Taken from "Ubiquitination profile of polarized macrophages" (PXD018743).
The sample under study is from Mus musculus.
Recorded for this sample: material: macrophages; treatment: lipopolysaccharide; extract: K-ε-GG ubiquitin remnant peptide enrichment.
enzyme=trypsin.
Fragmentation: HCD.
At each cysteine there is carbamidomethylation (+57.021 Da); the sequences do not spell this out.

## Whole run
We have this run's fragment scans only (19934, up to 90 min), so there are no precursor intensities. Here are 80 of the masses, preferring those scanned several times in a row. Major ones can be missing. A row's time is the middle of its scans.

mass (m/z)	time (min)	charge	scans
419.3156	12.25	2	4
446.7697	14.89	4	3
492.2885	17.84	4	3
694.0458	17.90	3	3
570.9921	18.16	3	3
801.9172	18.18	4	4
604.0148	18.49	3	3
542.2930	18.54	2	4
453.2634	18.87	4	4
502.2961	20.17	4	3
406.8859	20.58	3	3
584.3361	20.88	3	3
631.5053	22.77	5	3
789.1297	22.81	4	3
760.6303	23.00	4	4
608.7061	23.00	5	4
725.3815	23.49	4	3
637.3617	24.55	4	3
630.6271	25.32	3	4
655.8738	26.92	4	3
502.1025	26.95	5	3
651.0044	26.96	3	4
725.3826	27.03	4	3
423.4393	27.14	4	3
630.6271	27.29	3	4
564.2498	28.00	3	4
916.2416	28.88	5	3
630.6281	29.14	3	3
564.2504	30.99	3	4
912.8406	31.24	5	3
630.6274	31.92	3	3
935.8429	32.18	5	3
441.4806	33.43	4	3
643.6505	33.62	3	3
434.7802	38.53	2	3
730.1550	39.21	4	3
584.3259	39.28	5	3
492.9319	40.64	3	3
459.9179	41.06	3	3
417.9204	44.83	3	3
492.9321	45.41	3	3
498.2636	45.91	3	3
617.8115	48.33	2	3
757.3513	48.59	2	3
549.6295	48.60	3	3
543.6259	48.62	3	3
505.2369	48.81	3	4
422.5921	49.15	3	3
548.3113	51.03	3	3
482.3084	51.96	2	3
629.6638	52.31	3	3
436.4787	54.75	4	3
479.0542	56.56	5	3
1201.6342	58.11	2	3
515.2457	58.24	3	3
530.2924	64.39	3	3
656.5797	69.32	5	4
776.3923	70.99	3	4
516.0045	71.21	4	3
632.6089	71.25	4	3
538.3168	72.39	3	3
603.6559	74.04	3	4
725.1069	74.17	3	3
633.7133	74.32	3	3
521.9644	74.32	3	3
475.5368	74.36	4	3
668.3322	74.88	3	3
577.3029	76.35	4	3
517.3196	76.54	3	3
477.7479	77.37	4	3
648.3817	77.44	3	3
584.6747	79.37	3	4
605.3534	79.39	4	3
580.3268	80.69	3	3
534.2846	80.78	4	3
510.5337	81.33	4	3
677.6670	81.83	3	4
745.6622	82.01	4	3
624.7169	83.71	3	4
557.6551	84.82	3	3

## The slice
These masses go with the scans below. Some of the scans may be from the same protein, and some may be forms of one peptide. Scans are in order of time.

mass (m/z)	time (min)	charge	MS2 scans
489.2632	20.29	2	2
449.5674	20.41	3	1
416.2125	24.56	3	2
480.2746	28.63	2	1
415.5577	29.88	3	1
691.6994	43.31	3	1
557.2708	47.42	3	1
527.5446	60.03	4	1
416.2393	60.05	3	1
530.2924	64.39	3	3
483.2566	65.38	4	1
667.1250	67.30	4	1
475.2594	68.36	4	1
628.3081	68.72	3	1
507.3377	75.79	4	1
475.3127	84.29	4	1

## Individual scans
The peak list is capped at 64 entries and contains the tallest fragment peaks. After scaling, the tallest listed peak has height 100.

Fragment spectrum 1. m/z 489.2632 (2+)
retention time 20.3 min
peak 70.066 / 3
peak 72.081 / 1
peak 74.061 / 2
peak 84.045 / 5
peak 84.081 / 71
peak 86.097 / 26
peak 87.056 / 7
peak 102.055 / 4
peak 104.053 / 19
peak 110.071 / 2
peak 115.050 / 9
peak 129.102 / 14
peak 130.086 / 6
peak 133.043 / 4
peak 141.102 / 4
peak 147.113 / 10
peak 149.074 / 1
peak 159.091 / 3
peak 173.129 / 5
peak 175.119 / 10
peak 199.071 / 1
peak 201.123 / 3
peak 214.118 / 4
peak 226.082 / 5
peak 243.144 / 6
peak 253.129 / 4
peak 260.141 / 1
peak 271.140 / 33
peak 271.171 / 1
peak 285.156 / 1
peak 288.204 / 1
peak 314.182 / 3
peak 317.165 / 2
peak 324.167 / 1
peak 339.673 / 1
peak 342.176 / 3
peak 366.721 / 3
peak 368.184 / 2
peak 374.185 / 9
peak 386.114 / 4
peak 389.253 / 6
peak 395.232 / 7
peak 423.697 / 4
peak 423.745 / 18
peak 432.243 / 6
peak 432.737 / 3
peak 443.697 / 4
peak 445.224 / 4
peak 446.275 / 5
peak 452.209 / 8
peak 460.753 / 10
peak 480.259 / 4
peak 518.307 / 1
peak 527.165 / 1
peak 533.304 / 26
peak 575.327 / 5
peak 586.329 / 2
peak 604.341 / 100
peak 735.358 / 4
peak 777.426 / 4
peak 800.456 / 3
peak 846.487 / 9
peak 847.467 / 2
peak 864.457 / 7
Fragment ions: 175.119 [y1 +R], 288.204 [y2 +L], 389.253 [y3 +T], 446.275 [y4 +G], 533.304 [y5 +S], 604.341 [y6 +A], 846.487 [y7 +K[GG]], 423.745 [y7++], 374.185 [b2 +MK[GG]], 445.224 [b3 +A], 586.329 [y6-H2O], 480.259 [parent-H2O++], 314.182 [K[GG]A internal], 74.061 [T immonium], 86.097 [L/I immonium], 104.053 [M immonium]
Best match: MK[GG]ASGTLR (prob. 0.99)

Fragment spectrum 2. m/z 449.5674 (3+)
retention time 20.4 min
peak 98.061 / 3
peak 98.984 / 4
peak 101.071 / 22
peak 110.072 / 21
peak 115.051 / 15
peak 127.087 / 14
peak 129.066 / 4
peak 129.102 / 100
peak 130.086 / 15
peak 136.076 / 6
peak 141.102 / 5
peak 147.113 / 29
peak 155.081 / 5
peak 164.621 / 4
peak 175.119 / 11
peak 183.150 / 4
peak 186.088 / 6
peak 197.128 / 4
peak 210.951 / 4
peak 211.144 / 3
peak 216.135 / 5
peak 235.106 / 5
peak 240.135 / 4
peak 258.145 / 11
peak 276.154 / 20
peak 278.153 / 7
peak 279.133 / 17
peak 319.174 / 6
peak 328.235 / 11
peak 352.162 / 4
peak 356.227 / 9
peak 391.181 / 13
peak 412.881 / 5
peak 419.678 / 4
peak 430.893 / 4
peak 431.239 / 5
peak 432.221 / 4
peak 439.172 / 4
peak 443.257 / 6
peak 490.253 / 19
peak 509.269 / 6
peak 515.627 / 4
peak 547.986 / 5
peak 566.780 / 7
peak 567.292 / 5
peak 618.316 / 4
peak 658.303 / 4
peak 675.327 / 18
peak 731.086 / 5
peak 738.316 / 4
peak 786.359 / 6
Fragment ions: 147.113 [y1 +K], 276.154 [y2 +E], 391.181 [y3 +D], 490.253 [y4 +V], 618.316 [y5 +Q], 675.327 [y6 +G], 356.227 [b2 +K[GG]L], 443.257 [b3 +S], 129.102 [y1-H2O], 130.086 [y1-NH3], 258.145 [y2-H2O], 658.303 [y6-NH3], 786.359 [y7-NH3], 328.235 [a2], 101.071 [Q immonium]
Best match: K[GG]LSTQGQVDEK (prob. 0.99)

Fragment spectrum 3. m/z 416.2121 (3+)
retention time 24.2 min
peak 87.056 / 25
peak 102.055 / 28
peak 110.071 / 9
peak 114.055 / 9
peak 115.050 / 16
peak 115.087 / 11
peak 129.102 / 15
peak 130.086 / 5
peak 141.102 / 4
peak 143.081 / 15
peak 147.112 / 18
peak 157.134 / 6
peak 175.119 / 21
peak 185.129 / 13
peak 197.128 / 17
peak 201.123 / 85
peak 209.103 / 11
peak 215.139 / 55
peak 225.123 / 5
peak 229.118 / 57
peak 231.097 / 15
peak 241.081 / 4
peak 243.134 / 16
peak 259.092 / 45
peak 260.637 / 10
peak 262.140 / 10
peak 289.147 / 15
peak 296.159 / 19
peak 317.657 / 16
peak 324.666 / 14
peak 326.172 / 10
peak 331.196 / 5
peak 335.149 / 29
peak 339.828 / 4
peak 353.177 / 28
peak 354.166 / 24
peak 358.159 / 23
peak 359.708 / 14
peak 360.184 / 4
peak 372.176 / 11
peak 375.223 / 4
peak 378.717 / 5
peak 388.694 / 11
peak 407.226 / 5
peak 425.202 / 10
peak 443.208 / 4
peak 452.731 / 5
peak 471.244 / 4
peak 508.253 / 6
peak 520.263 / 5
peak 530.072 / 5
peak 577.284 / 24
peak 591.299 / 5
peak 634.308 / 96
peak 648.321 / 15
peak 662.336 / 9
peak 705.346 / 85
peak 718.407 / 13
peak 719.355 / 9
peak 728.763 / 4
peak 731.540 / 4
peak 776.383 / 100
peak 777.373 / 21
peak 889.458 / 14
Fragment ions: 175.119 [y1 +R], 335.149 [y2 +C], 577.284 [y3 +K[GG]], 289.147 [y3++], 634.308 [y4 +G], 317.657 [y4++], 705.346 [y5 +A], 353.177 [y5++], 776.383 [y6 +A], 388.694 [y6++], 889.458 [y7 +I], 229.118 [b2 +VE], 358.159 [b3 +E], 471.244 [b4 +I], 201.123 [a2], 115.087 [AA-CO internal], 143.081 [AA internal], 157.134 [IA-CO internal], 185.129 [IA internal], 215.139 [EI-CO internal], 225.123 [EI-H2O internal], 231.097 [EE-CO internal], 241.081 [EE-H2O internal], 243.134 [EI internal], 259.092 [EE internal], 354.166 [EEI-H2O internal], 372.176 [EEI internal], 102.055 [E immonium]
Best match: VEEIAAGK[GG]CR (prob. 0.99)

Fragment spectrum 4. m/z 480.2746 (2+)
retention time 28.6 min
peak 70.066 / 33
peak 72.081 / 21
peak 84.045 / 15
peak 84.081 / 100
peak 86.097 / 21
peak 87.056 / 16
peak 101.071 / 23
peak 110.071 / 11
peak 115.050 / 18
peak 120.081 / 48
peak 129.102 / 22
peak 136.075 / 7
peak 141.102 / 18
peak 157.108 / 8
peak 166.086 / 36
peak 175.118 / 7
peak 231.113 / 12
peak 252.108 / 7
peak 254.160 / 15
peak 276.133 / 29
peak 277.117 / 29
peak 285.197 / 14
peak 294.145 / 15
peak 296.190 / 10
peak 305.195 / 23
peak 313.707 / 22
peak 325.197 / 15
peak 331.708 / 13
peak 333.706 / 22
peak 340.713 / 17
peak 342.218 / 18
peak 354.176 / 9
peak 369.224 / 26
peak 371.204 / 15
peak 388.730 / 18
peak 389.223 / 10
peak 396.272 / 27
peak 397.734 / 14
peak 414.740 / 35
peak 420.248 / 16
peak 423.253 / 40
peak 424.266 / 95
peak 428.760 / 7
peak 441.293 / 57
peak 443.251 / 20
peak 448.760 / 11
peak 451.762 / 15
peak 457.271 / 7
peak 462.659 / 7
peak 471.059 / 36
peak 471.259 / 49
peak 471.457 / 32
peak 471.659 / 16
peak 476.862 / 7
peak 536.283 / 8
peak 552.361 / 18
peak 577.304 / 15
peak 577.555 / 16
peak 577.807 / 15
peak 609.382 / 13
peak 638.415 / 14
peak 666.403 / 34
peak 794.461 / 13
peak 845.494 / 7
Fragment ions: 166.086 [y1 +F], 294.145 [y2 +Q], 536.283 [y3 +K[GG]], 254.160 [b2 +RP], 325.197 [b3 +A], 424.266 [b4 +V], 666.403 [b5 +K[GG]], 333.706 [b5++], 794.461 [b6 +Q], 397.734 [b6++], 276.133 [y2-H2O], 277.117 [y2-NH3], 388.730 [b6-H2O++], 389.223 [b6-NH3++], 396.272 [a4], 70.066 [P immonium], 72.081 [V immonium], 84.045 [Q-NH3 immonium], 101.071 [Q immonium], 120.081 [F immonium]
Best match: RPAVK[GG]QF (prob. 0.98)

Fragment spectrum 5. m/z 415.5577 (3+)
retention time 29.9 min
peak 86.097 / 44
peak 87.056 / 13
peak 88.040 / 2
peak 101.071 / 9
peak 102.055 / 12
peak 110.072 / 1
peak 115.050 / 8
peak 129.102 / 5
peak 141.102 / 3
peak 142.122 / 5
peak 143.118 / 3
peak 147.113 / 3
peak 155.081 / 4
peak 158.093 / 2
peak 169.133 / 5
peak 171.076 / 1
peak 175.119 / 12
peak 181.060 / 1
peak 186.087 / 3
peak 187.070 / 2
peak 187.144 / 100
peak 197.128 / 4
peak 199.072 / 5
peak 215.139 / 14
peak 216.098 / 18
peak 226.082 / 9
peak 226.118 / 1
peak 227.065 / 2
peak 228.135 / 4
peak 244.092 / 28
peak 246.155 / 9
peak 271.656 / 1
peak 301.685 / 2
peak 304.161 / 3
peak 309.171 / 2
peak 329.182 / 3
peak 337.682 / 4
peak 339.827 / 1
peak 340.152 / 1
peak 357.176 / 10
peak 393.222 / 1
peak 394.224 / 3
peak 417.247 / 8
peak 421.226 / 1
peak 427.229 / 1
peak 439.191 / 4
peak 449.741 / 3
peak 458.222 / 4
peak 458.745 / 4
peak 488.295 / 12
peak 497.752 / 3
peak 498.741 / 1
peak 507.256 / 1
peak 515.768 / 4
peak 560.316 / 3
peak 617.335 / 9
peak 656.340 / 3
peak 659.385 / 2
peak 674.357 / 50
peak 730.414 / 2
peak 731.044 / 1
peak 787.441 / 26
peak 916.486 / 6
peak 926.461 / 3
Fragment ions: 175.119 [y1 +R], 246.155 [y2 +A], 488.295 [y3 +K[GG]], 617.335 [y4 +E], 309.171 [y4++], 674.357 [y5 +G], 337.682 [y5++], 787.441 [y6 +L], 394.224 [y6++], 916.486 [y7 +E], 458.745 [y7++], 515.768 [y8++ +N], 215.139 [b2 +TI], 329.182 [b3 +N], 458.222 [b4 +E], 158.093 [y1-NH3], 656.340 [y5-H2O], 449.741 [y7-H2O++], 507.256 [y8-NH3++], 197.128 [b2-H2O], 187.144 [a2], 187.070 [GE internal], 216.098 [NE-CO internal], 226.082 [NE-H2O internal], 228.135 [IN internal], 244.092 [NE internal], 357.176 [INE internal], 86.097 [L/I immonium], 87.056 [N immonium], 102.055 [E immonium]
Best match: TINELGEK[GG]AR (prob. 0.99)

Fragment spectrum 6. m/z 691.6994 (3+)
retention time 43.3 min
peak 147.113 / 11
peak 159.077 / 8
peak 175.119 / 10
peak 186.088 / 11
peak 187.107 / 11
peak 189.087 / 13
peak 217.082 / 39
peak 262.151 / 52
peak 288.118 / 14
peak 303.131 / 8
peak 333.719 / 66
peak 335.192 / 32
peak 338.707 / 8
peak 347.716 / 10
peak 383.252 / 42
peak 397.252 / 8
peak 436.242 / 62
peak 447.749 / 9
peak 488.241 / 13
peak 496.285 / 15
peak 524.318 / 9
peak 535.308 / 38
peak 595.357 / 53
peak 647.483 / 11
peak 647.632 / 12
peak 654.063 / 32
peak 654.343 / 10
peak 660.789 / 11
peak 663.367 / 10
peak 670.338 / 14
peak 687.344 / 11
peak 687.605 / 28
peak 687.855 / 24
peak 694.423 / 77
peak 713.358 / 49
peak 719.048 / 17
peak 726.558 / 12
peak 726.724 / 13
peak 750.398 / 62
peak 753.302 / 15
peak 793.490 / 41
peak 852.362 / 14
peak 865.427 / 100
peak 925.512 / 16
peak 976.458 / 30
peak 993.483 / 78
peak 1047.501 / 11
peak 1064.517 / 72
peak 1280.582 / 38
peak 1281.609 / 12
Fragment ions: no ion series assigned
Best match: not identified

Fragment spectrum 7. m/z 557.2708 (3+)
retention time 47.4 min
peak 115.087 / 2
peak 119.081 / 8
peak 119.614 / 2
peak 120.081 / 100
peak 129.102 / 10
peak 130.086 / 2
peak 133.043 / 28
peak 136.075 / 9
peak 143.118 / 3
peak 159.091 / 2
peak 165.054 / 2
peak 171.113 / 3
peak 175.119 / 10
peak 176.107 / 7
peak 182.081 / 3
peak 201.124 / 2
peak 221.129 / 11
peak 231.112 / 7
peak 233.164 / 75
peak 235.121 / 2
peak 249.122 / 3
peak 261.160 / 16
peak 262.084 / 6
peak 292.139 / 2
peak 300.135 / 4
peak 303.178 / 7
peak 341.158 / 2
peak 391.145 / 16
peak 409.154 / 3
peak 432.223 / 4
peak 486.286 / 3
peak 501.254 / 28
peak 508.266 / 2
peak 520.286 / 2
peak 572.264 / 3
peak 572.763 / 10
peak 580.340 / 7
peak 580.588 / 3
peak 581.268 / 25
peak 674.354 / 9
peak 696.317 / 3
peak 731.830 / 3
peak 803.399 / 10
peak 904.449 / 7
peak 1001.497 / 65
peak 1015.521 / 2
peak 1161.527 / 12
Fragment ions: 175.119 [y1 +R], 303.178 [y2 +Q], 432.223 [y3 +E], 674.354 [y4 +K[GG]], 803.399 [y5 +E], 904.449 [y6 +T], 1001.497 [y7 +P], 501.254 [y7++], 1161.527 [y8 +C], 581.268 [y8++], 261.160 [b2 +FI], 572.264 [y8-H2O++], 696.317 [y10-H2O++], 233.164 [a2], 221.129 [FT-CO internal], 231.112 [FT-H2O internal], 249.122 [FT internal], 262.084 [TC internal], 391.145 [FTC-H2O internal], 409.154 [FTC internal], 120.081 [F immonium], 133.043 [C(cam) immonium]
Best match: FIFTCPTEK[GG]EQR (prob. 0.99)

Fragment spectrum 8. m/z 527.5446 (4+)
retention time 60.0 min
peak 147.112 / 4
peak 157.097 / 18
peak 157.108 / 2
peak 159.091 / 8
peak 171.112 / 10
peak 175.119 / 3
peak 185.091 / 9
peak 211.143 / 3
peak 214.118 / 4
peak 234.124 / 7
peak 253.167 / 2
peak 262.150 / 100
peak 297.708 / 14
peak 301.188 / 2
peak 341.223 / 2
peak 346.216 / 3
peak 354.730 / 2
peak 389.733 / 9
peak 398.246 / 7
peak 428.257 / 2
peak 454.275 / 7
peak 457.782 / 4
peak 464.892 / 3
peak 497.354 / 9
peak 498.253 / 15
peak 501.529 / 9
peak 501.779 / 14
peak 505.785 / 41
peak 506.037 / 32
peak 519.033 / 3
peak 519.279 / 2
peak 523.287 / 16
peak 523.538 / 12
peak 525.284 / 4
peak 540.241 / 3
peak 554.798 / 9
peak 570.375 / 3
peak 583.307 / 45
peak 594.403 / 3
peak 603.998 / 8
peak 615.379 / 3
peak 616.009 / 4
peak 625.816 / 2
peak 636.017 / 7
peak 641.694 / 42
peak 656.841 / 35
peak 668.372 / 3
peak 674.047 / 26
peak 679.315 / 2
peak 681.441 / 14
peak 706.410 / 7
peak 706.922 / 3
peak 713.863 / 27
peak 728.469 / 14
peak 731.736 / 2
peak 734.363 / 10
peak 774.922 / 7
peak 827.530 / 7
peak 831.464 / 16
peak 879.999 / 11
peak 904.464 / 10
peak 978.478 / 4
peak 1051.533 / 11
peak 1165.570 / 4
Fragment ions: 175.119 [y1 +R], 262.150 [y2 +S], 540.241 [y4 +YD], 498.253 [y7++ +WLR], 554.798 [y8++ +I], 583.307 [y9++ +G], 656.841 [y10++ +F], 713.863 [y11++ +N], 603.998 [y14+++ +RVK], 641.694 [y15+++ +L], 674.047 [y16+++ +P], 505.785 [y16++++], 185.091 [b2 +SP], 454.275 [b4 +LR], 681.441 [b6 +VK], 341.223 [b6++], 398.246 [b7++ +N], 706.410 [b12++], 616.009 [b15+++ +RYD], 157.108 [y1-H2O], 679.315 [y5-NH3], 978.478 [y7-NH3], 389.733 [b7-NH3++], 157.097 [a2], 523.287 [parent-NH3++++], 171.112 [GI internal], 211.143 [PL internal], 497.354 [LRVK internal], 594.403 [PLRVK internal], 159.091 [W immonium], 506.037 [y16++++ 13C], 523.538 [parent-NH3++++ 13C]
Best match: SPLRVKNFGIWLRYDSR (prob. 0.99)

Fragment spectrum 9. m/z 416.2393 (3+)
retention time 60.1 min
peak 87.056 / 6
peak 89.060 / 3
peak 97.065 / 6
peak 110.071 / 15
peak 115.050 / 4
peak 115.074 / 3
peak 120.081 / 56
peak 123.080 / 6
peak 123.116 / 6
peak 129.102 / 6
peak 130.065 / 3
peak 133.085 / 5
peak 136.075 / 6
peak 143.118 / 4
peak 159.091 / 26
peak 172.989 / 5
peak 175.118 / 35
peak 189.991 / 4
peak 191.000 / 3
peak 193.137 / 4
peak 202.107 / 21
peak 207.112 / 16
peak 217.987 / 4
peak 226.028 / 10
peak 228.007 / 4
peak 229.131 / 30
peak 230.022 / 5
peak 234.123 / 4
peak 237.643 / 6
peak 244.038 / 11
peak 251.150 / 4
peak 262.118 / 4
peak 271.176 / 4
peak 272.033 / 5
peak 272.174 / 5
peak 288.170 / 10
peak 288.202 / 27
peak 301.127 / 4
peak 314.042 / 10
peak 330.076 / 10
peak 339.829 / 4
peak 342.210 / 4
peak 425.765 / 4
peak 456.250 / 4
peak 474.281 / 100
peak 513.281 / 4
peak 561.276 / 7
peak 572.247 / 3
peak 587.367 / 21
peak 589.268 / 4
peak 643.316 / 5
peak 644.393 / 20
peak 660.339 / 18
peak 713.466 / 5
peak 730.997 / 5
Fragment ions: 175.118 [y1 +R], 288.202 [y2 +L], 474.281 [y3 +W], 237.643 [y3++], 587.367 [y4 +I], 644.393 [y5 +G], 342.210 [b2 +VK[GG]], 456.250 [b3 +N], 660.339 [b5 +FG], 271.176 [y2-NH3], 229.131 [y3-NH3++], 643.316 [b5-NH3], 234.123 [NF-CO internal], 262.118 [NF internal], 561.276 [K[GG]NFG internal], 87.056 [N immonium], 120.081 [F immonium], 159.091 [W immonium]
Best match: VK[GG]NFGIWLR (prob. 0.99)

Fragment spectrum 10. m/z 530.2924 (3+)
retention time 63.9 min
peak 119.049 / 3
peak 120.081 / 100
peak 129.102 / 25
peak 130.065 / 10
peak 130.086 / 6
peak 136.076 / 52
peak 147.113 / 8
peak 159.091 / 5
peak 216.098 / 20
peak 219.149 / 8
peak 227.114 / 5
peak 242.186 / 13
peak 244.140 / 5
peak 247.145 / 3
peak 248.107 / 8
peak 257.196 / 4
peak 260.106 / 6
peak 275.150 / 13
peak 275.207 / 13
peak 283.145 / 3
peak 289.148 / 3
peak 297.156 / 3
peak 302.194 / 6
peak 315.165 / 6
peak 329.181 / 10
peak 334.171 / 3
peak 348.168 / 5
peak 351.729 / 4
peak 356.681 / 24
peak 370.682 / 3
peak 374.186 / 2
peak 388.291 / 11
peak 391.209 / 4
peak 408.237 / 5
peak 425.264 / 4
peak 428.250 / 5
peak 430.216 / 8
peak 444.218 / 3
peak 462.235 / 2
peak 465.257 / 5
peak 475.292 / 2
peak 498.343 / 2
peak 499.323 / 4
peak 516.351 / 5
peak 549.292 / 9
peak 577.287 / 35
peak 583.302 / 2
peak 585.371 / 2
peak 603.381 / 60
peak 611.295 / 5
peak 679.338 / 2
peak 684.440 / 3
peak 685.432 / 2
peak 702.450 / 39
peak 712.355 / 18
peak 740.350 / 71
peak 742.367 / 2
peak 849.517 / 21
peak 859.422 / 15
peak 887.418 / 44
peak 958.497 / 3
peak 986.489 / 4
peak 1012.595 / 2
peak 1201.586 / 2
Fragment ions: 147.113 [y1 +K], 275.207 [y2 +K], 388.291 [y3 +L], 516.351 [y4 +Q], 603.381 [y5 +S], 302.194 [y5++], 702.450 [y6 +V], 351.729 [y6++], 849.517 [y7 +F], 425.264 [y7++], 244.140 [b2 +SR], 391.209 [b3 +F], 577.287 [b4 +W], 289.148 [b4++], 740.350 [b5 +Y], 370.682 [b5++], 887.418 [b6 +F], 444.218 [b6++], 986.489 [b7 +V], 1201.586 [b9 +SQ], 129.102 [y1-H2O], 130.086 [y1-NH3], 257.196 [y2-H2O], 498.343 [y4-H2O], 499.323 [y4-NH3], 585.371 [y5-H2O], 684.440 [y6-H2O], 227.114 [b2-NH3], 374.186 [b3-NH3], 549.292 [a4], 712.355 [a5], 859.422 [a6], 958.497 [a7], 216.098 [SQ internal], 219.149 [FV-CO internal], 242.186 [LK internal], 247.145 [FV internal], 297.156 [VSQ-H2O internal], 315.165 [VSQ internal], 329.181 [SQL internal], 428.250 [VSQL internal], 462.235 [FVSQ internal], 120.081 [F immonium], 136.076 [Y immonium], 159.091 [W immonium]
Best match: SRFWYFVSQLKK (prob. 0.99)

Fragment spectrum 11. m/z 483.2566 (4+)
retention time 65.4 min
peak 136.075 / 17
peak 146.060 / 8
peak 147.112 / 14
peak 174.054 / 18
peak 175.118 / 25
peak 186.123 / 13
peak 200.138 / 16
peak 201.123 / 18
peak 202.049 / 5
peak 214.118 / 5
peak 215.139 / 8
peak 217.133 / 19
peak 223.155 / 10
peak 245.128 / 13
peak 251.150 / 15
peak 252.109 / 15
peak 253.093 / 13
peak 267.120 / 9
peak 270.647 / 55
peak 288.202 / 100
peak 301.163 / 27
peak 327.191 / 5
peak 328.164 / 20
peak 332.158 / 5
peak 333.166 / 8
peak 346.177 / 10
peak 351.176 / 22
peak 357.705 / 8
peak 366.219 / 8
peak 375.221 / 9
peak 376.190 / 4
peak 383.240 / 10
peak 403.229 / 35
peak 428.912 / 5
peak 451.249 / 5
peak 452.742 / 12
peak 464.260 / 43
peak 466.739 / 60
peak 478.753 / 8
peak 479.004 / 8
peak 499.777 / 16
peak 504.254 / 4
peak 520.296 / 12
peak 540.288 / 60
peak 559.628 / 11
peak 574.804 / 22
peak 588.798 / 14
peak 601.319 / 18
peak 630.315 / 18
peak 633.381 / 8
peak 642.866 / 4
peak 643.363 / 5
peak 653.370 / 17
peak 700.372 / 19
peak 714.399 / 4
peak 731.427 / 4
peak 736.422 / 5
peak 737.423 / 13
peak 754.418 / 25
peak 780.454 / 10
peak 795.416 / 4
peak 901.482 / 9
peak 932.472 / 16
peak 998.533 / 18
Fragment ions: 175.118 [y1 +R], 288.202 [y2 +L], 403.229 [y3 +D], 540.288 [y4 +H], 270.647 [y4++], 653.370 [y5 +I], 327.191 [y5++], 754.418 [y6 +T], 901.482 [y7 +F], 451.249 [y7++], 998.533 [y8 +P], 499.777 [y8++], 252.109 [b2 +HN], 351.176 [b3 +V], 464.260 [b4 +L], 601.319 [b5 +H], 301.163 [b5++], 714.399 [b6 +L], 357.705 [b6++], 932.472 [b7 +W[Dioxidation]], 466.739 [b7++], 588.798 [b9++ +PF], 333.166 [b3-H2O], 630.315 [b10-H2O++], 478.753 [parent-H2O++++], 479.004 [parent-NH3++++], 186.123 [NV-CO internal], 214.118 [NV internal], 215.139 [TI internal], 217.133 [PF-CO internal], 223.155 [LH-CO internal], 245.128 [PF internal], 251.150 [LH internal], 253.093 [HD internal], 328.164 [PFT-H2O internal], 332.158 [LW[Dioxidation] internal], 346.177 [PFT internal]
Best match: HNVLHLW[Dioxidation]PFTIHDLR (prob. 0.90)

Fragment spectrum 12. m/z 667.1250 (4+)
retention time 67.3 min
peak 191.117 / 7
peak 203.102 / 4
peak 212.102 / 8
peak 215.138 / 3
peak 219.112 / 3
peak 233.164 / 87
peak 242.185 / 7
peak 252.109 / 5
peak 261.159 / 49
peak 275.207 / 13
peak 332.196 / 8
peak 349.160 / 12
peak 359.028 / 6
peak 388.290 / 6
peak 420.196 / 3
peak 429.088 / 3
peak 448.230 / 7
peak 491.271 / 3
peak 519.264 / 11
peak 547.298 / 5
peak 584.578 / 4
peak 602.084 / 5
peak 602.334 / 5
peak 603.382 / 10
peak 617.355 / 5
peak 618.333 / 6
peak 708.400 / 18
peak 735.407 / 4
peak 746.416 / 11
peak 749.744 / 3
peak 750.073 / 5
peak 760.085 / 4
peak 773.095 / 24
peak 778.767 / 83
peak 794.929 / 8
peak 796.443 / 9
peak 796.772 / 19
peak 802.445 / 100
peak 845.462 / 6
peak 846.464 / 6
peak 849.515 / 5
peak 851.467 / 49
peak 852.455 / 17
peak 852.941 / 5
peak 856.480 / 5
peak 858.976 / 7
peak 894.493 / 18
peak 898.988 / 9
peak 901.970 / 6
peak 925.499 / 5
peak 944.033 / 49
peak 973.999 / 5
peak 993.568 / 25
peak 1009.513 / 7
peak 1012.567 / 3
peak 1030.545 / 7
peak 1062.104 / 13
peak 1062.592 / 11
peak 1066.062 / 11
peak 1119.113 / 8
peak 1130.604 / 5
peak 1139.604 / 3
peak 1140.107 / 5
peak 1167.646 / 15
Compared with scan 10, the neutral mass is about 1076.62 Da heavier. Shared peaks include that scan's y2, y3, y5 and y7.
Fragment ions: 275.207 [y2 +KK], 388.290 [y3 +L], 603.382 [y5 +SQ], 849.515 [y7 +FV], 794.929 [y12++], 858.976 [y13++ +K], 894.493 [y14++ +A], 944.033 [y15++ +V], 993.568 [y16++ +V], 1062.104 [y17++ +H], 708.400 [y17+++], 1119.113 [y18++ +N], 746.416 [y18+++], 1167.646 [y19++ +P], 778.767 [y19+++], 802.445 [y20+++ +A], 602.084 [y20++++], 851.467 [y21+++ +F], 261.159 [b2 +IF], 332.196 [b3 +A], 1139.604 [b19++], 973.999 [b16-NH3++], 1130.604 [b19-H2O++], 233.164 [a2], 191.117 [FA-CO internal], 212.102 [PN internal], 219.112 [FA internal], 242.185 [LK internal], 252.109 [NH internal], 349.160 [PNH internal], 420.196 [APNH internal], 448.230 [PNHV internal], 547.298 [PNHVV internal], 618.333 [PNHVVA internal], 602.334 [y20++++ 13C], 1140.107 [b19++ 13C]
Best match: IFAPNHVVAKSRFWYFVSQLKK (prob. 0.99)

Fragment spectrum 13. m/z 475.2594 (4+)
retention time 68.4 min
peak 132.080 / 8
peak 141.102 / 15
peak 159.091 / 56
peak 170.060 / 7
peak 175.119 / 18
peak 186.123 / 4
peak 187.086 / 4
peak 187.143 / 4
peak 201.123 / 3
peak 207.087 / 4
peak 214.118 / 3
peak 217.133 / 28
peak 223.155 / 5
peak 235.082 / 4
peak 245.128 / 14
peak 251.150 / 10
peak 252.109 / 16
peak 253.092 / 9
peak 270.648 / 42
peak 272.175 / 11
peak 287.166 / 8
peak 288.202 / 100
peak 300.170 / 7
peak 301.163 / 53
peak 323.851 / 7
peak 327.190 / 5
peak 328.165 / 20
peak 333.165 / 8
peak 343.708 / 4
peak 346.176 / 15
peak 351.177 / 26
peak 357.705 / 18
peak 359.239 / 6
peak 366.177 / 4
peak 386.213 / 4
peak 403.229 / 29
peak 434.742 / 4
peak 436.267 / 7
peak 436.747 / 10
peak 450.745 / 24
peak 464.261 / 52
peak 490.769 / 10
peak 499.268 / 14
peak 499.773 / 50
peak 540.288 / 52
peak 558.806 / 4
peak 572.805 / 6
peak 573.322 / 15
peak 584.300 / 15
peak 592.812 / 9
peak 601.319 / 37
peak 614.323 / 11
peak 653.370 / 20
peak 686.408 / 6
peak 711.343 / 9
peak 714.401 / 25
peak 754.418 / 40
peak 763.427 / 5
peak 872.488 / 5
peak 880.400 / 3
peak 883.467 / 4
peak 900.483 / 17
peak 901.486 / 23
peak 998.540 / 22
Relative to scan 11, the neutral mass is about 31.99 Da lighter. Shared peaks include that scan's y4, y4++, y5, y5++, y6, y7, y8 and y8++. Shifted by that mass, divided by the ion's charge: that scan's b7 to 900.483, b7++ to 450.745, b9++ to 572.805.
Fragment ions: 175.119 [y1 +R], 288.202 [y2 +L], 403.229 [y3 +D], 540.288 [y4 +H], 270.648 [y4++], 653.370 [y5 +I], 327.190 [y5++], 754.418 [y6 +T], 901.486 [y7 +F], 998.540 [y8 +P], 499.773 [y8++], 592.812 [y9++ +W], 252.109 [b2 +HN], 351.177 [b3 +V], 464.261 [b4 +L], 601.319 [b5 +H], 301.163 [b5++], 714.401 [b6 +L], 357.705 [b6++], 900.483 [b7 +W], 450.745 [b7++], 499.268 [b8++ +P], 572.805 [b9++ +F], 490.769 [y8-H2O++], 235.082 [b2-NH3], 333.165 [b3-H2O], 614.323 [b10-H2O++], 436.267 [a4], 573.322 [a5], 686.408 [a6], 872.488 [a7], 186.123 [NV-CO internal], 214.118 [NV internal], 217.133 [PF-CO internal], 223.155 [LH-CO internal], 245.128 [PF internal], 251.150 [LH internal], 253.092 [HD internal], 272.175 [LW-CO internal], 300.170 [LW internal], 328.165 [PFT-H2O internal], 346.176 [PFT internal], 366.177 [IHD internal], 711.343 [PFTIHD internal], 159.091 [W immonium]
Best match: HNVLHLWPFTIHDLR (prob. 0.99)

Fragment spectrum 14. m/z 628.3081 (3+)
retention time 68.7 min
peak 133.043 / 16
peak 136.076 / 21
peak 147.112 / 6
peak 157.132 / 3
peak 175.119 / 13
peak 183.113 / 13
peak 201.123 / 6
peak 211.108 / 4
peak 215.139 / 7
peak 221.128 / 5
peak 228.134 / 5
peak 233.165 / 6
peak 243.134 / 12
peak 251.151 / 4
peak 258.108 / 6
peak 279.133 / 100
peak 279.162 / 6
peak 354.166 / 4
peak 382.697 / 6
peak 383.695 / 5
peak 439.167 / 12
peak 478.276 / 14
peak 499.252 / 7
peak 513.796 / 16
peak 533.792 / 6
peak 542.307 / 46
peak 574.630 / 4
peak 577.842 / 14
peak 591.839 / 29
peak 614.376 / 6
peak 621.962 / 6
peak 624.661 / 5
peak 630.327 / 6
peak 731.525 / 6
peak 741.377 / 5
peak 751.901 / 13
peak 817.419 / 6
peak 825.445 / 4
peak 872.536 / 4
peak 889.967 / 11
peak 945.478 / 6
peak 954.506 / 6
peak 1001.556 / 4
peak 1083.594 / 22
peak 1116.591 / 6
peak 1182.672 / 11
Fragment ions: no ion series assigned
Best match: no reliable match

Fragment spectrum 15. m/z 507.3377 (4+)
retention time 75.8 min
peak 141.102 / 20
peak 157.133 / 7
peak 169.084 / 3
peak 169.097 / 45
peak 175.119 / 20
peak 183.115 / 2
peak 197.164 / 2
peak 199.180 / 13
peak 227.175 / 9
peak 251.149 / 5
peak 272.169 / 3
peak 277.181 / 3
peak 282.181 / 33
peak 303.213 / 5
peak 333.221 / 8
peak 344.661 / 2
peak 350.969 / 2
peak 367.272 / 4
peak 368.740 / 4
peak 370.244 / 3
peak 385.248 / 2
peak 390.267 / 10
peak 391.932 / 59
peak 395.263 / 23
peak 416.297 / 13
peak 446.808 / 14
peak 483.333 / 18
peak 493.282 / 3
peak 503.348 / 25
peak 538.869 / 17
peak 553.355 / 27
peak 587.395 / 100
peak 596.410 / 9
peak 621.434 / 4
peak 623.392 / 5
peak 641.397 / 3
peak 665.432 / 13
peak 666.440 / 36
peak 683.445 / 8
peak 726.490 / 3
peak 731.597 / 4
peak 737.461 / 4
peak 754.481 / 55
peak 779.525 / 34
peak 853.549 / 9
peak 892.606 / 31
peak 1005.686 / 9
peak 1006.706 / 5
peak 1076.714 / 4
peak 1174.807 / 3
Fragment ions: 175.119 [y1 +R], 303.213 [y2 +K], 416.297 [y3 +L], 553.355 [y4 +H], 277.181 [y4++], 666.440 [y5 +L], 779.525 [y6 +I], 390.267 [y6++], 892.606 [y7 +L], 446.808 [y7++], 1005.686 [y8 +I], 503.348 [y8++], 538.869 [y9++ +A], 587.395 [y10++ +P], 391.932 [y10+++], 370.244 [b3 +KQL], 483.333 [b4 +L], 596.410 [b5 +I], 683.445 [b6 +S], 754.481 [b7 +A], 853.549 [b8 +V], 665.432 [b6-H2O], 333.221 [b6-H2O++], 737.461 [b7-NH3], 368.740 [b7-H2O++], 726.490 [a7], 141.102 [PA-CO internal], 169.097 [PA internal], 199.180 [LL-CO internal], 227.175 [LL internal], 251.149 [LH internal], 282.181 [PAI internal], 395.263 [PAIL internal], 621.434 [PAILIL internal]
Best match: KQLLISAVPAILILHLKR (prob. 0.99)

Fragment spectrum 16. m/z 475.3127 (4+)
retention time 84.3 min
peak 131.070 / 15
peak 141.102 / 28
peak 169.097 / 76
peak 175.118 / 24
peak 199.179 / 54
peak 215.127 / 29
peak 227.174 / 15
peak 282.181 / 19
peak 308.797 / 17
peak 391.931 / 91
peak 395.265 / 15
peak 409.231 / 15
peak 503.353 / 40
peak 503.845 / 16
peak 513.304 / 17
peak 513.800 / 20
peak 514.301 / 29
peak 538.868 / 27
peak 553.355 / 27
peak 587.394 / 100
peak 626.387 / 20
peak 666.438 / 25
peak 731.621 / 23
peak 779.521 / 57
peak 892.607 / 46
Compared with scan 15, the neutral mass is about 128.10 Da lighter. The peaks in common include scan 15's y4, y5, y6, y7, y8++, y9++, y10++ and y10+++. Moved by the same mass: that scan's b7 to 626.387 (b6 here).
Fragment ions: 175.118 [y1 +R], 553.355 [y4 +HLK], 666.438 [y5 +L], 779.521 [y6 +I], 892.607 [y7 +L], 503.353 [y8++ +I], 538.868 [y9++ +A], 587.394 [y10++ +P], 391.931 [y10+++], 626.387 [b6], 141.102 [PA-CO internal], 169.097 [PA internal], 199.179 [LL-CO internal], 227.174 [LL internal], 282.181 [PAI internal], 395.265 [PAIL internal]
Best match: QLLISAVPAILILHLKR (prob. 0.99)

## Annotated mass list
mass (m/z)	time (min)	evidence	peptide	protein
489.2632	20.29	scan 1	MK[GG]ASGTLR	Rpl18a
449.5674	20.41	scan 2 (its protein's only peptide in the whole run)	K[GG]LSTQGQVDEK	Smg1 (rests on one peptide)
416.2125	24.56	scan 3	VEEIAAGK[GG]CR	Rpl18a
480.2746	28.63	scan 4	RPAVK[GG]QF	Rpl18a
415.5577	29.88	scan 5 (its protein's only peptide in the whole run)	TINELGEK[GG]AR	Dlst (rests on one peptide)
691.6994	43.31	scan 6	unassigned	-
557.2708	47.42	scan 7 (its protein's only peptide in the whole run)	FIFTCPTEK[GG]EQR	Adap2 (rests on one peptide)
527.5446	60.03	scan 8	SPLRVKNFGIWLRYDSR	Rpl18a
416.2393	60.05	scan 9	VK[GG]NFGIWLR	Rpl18a
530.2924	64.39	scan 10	SRFWYFVSQLKK	Rpl18a
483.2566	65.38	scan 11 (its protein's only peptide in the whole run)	HNVLHLW[Dioxidation]PFTIHDLR	Mical1 (rests on one peptide)
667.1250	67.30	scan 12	IFAPNHVVAKSRFWYFVSQLKK	Rpl18a
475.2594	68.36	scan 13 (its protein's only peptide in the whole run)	HNVLHLWPFTIHDLR	Mical1 (rests on one peptide)
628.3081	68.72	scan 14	unassigned	-
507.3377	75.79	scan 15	KQLLISAVPAILILHLKR	Usp45
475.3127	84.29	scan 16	QLLISAVPAILILHLKR	Usp45

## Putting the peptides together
- Scans 1, 3, 4, 8, 9, 10 and 12: 7 peptides of Large ribosomal subunit protein eL20 (Rpl18a, P62717). These scans cover residues 1-8, 32-53, 71-87 and 129-145 of its 176 residues.
- Scans 15 and 16: 2 peptides of Ubiquitin carboxyl-terminal hydrolase 45 (Usp45, Q8K387). These scans cover residues 670-687 of its 813 residues.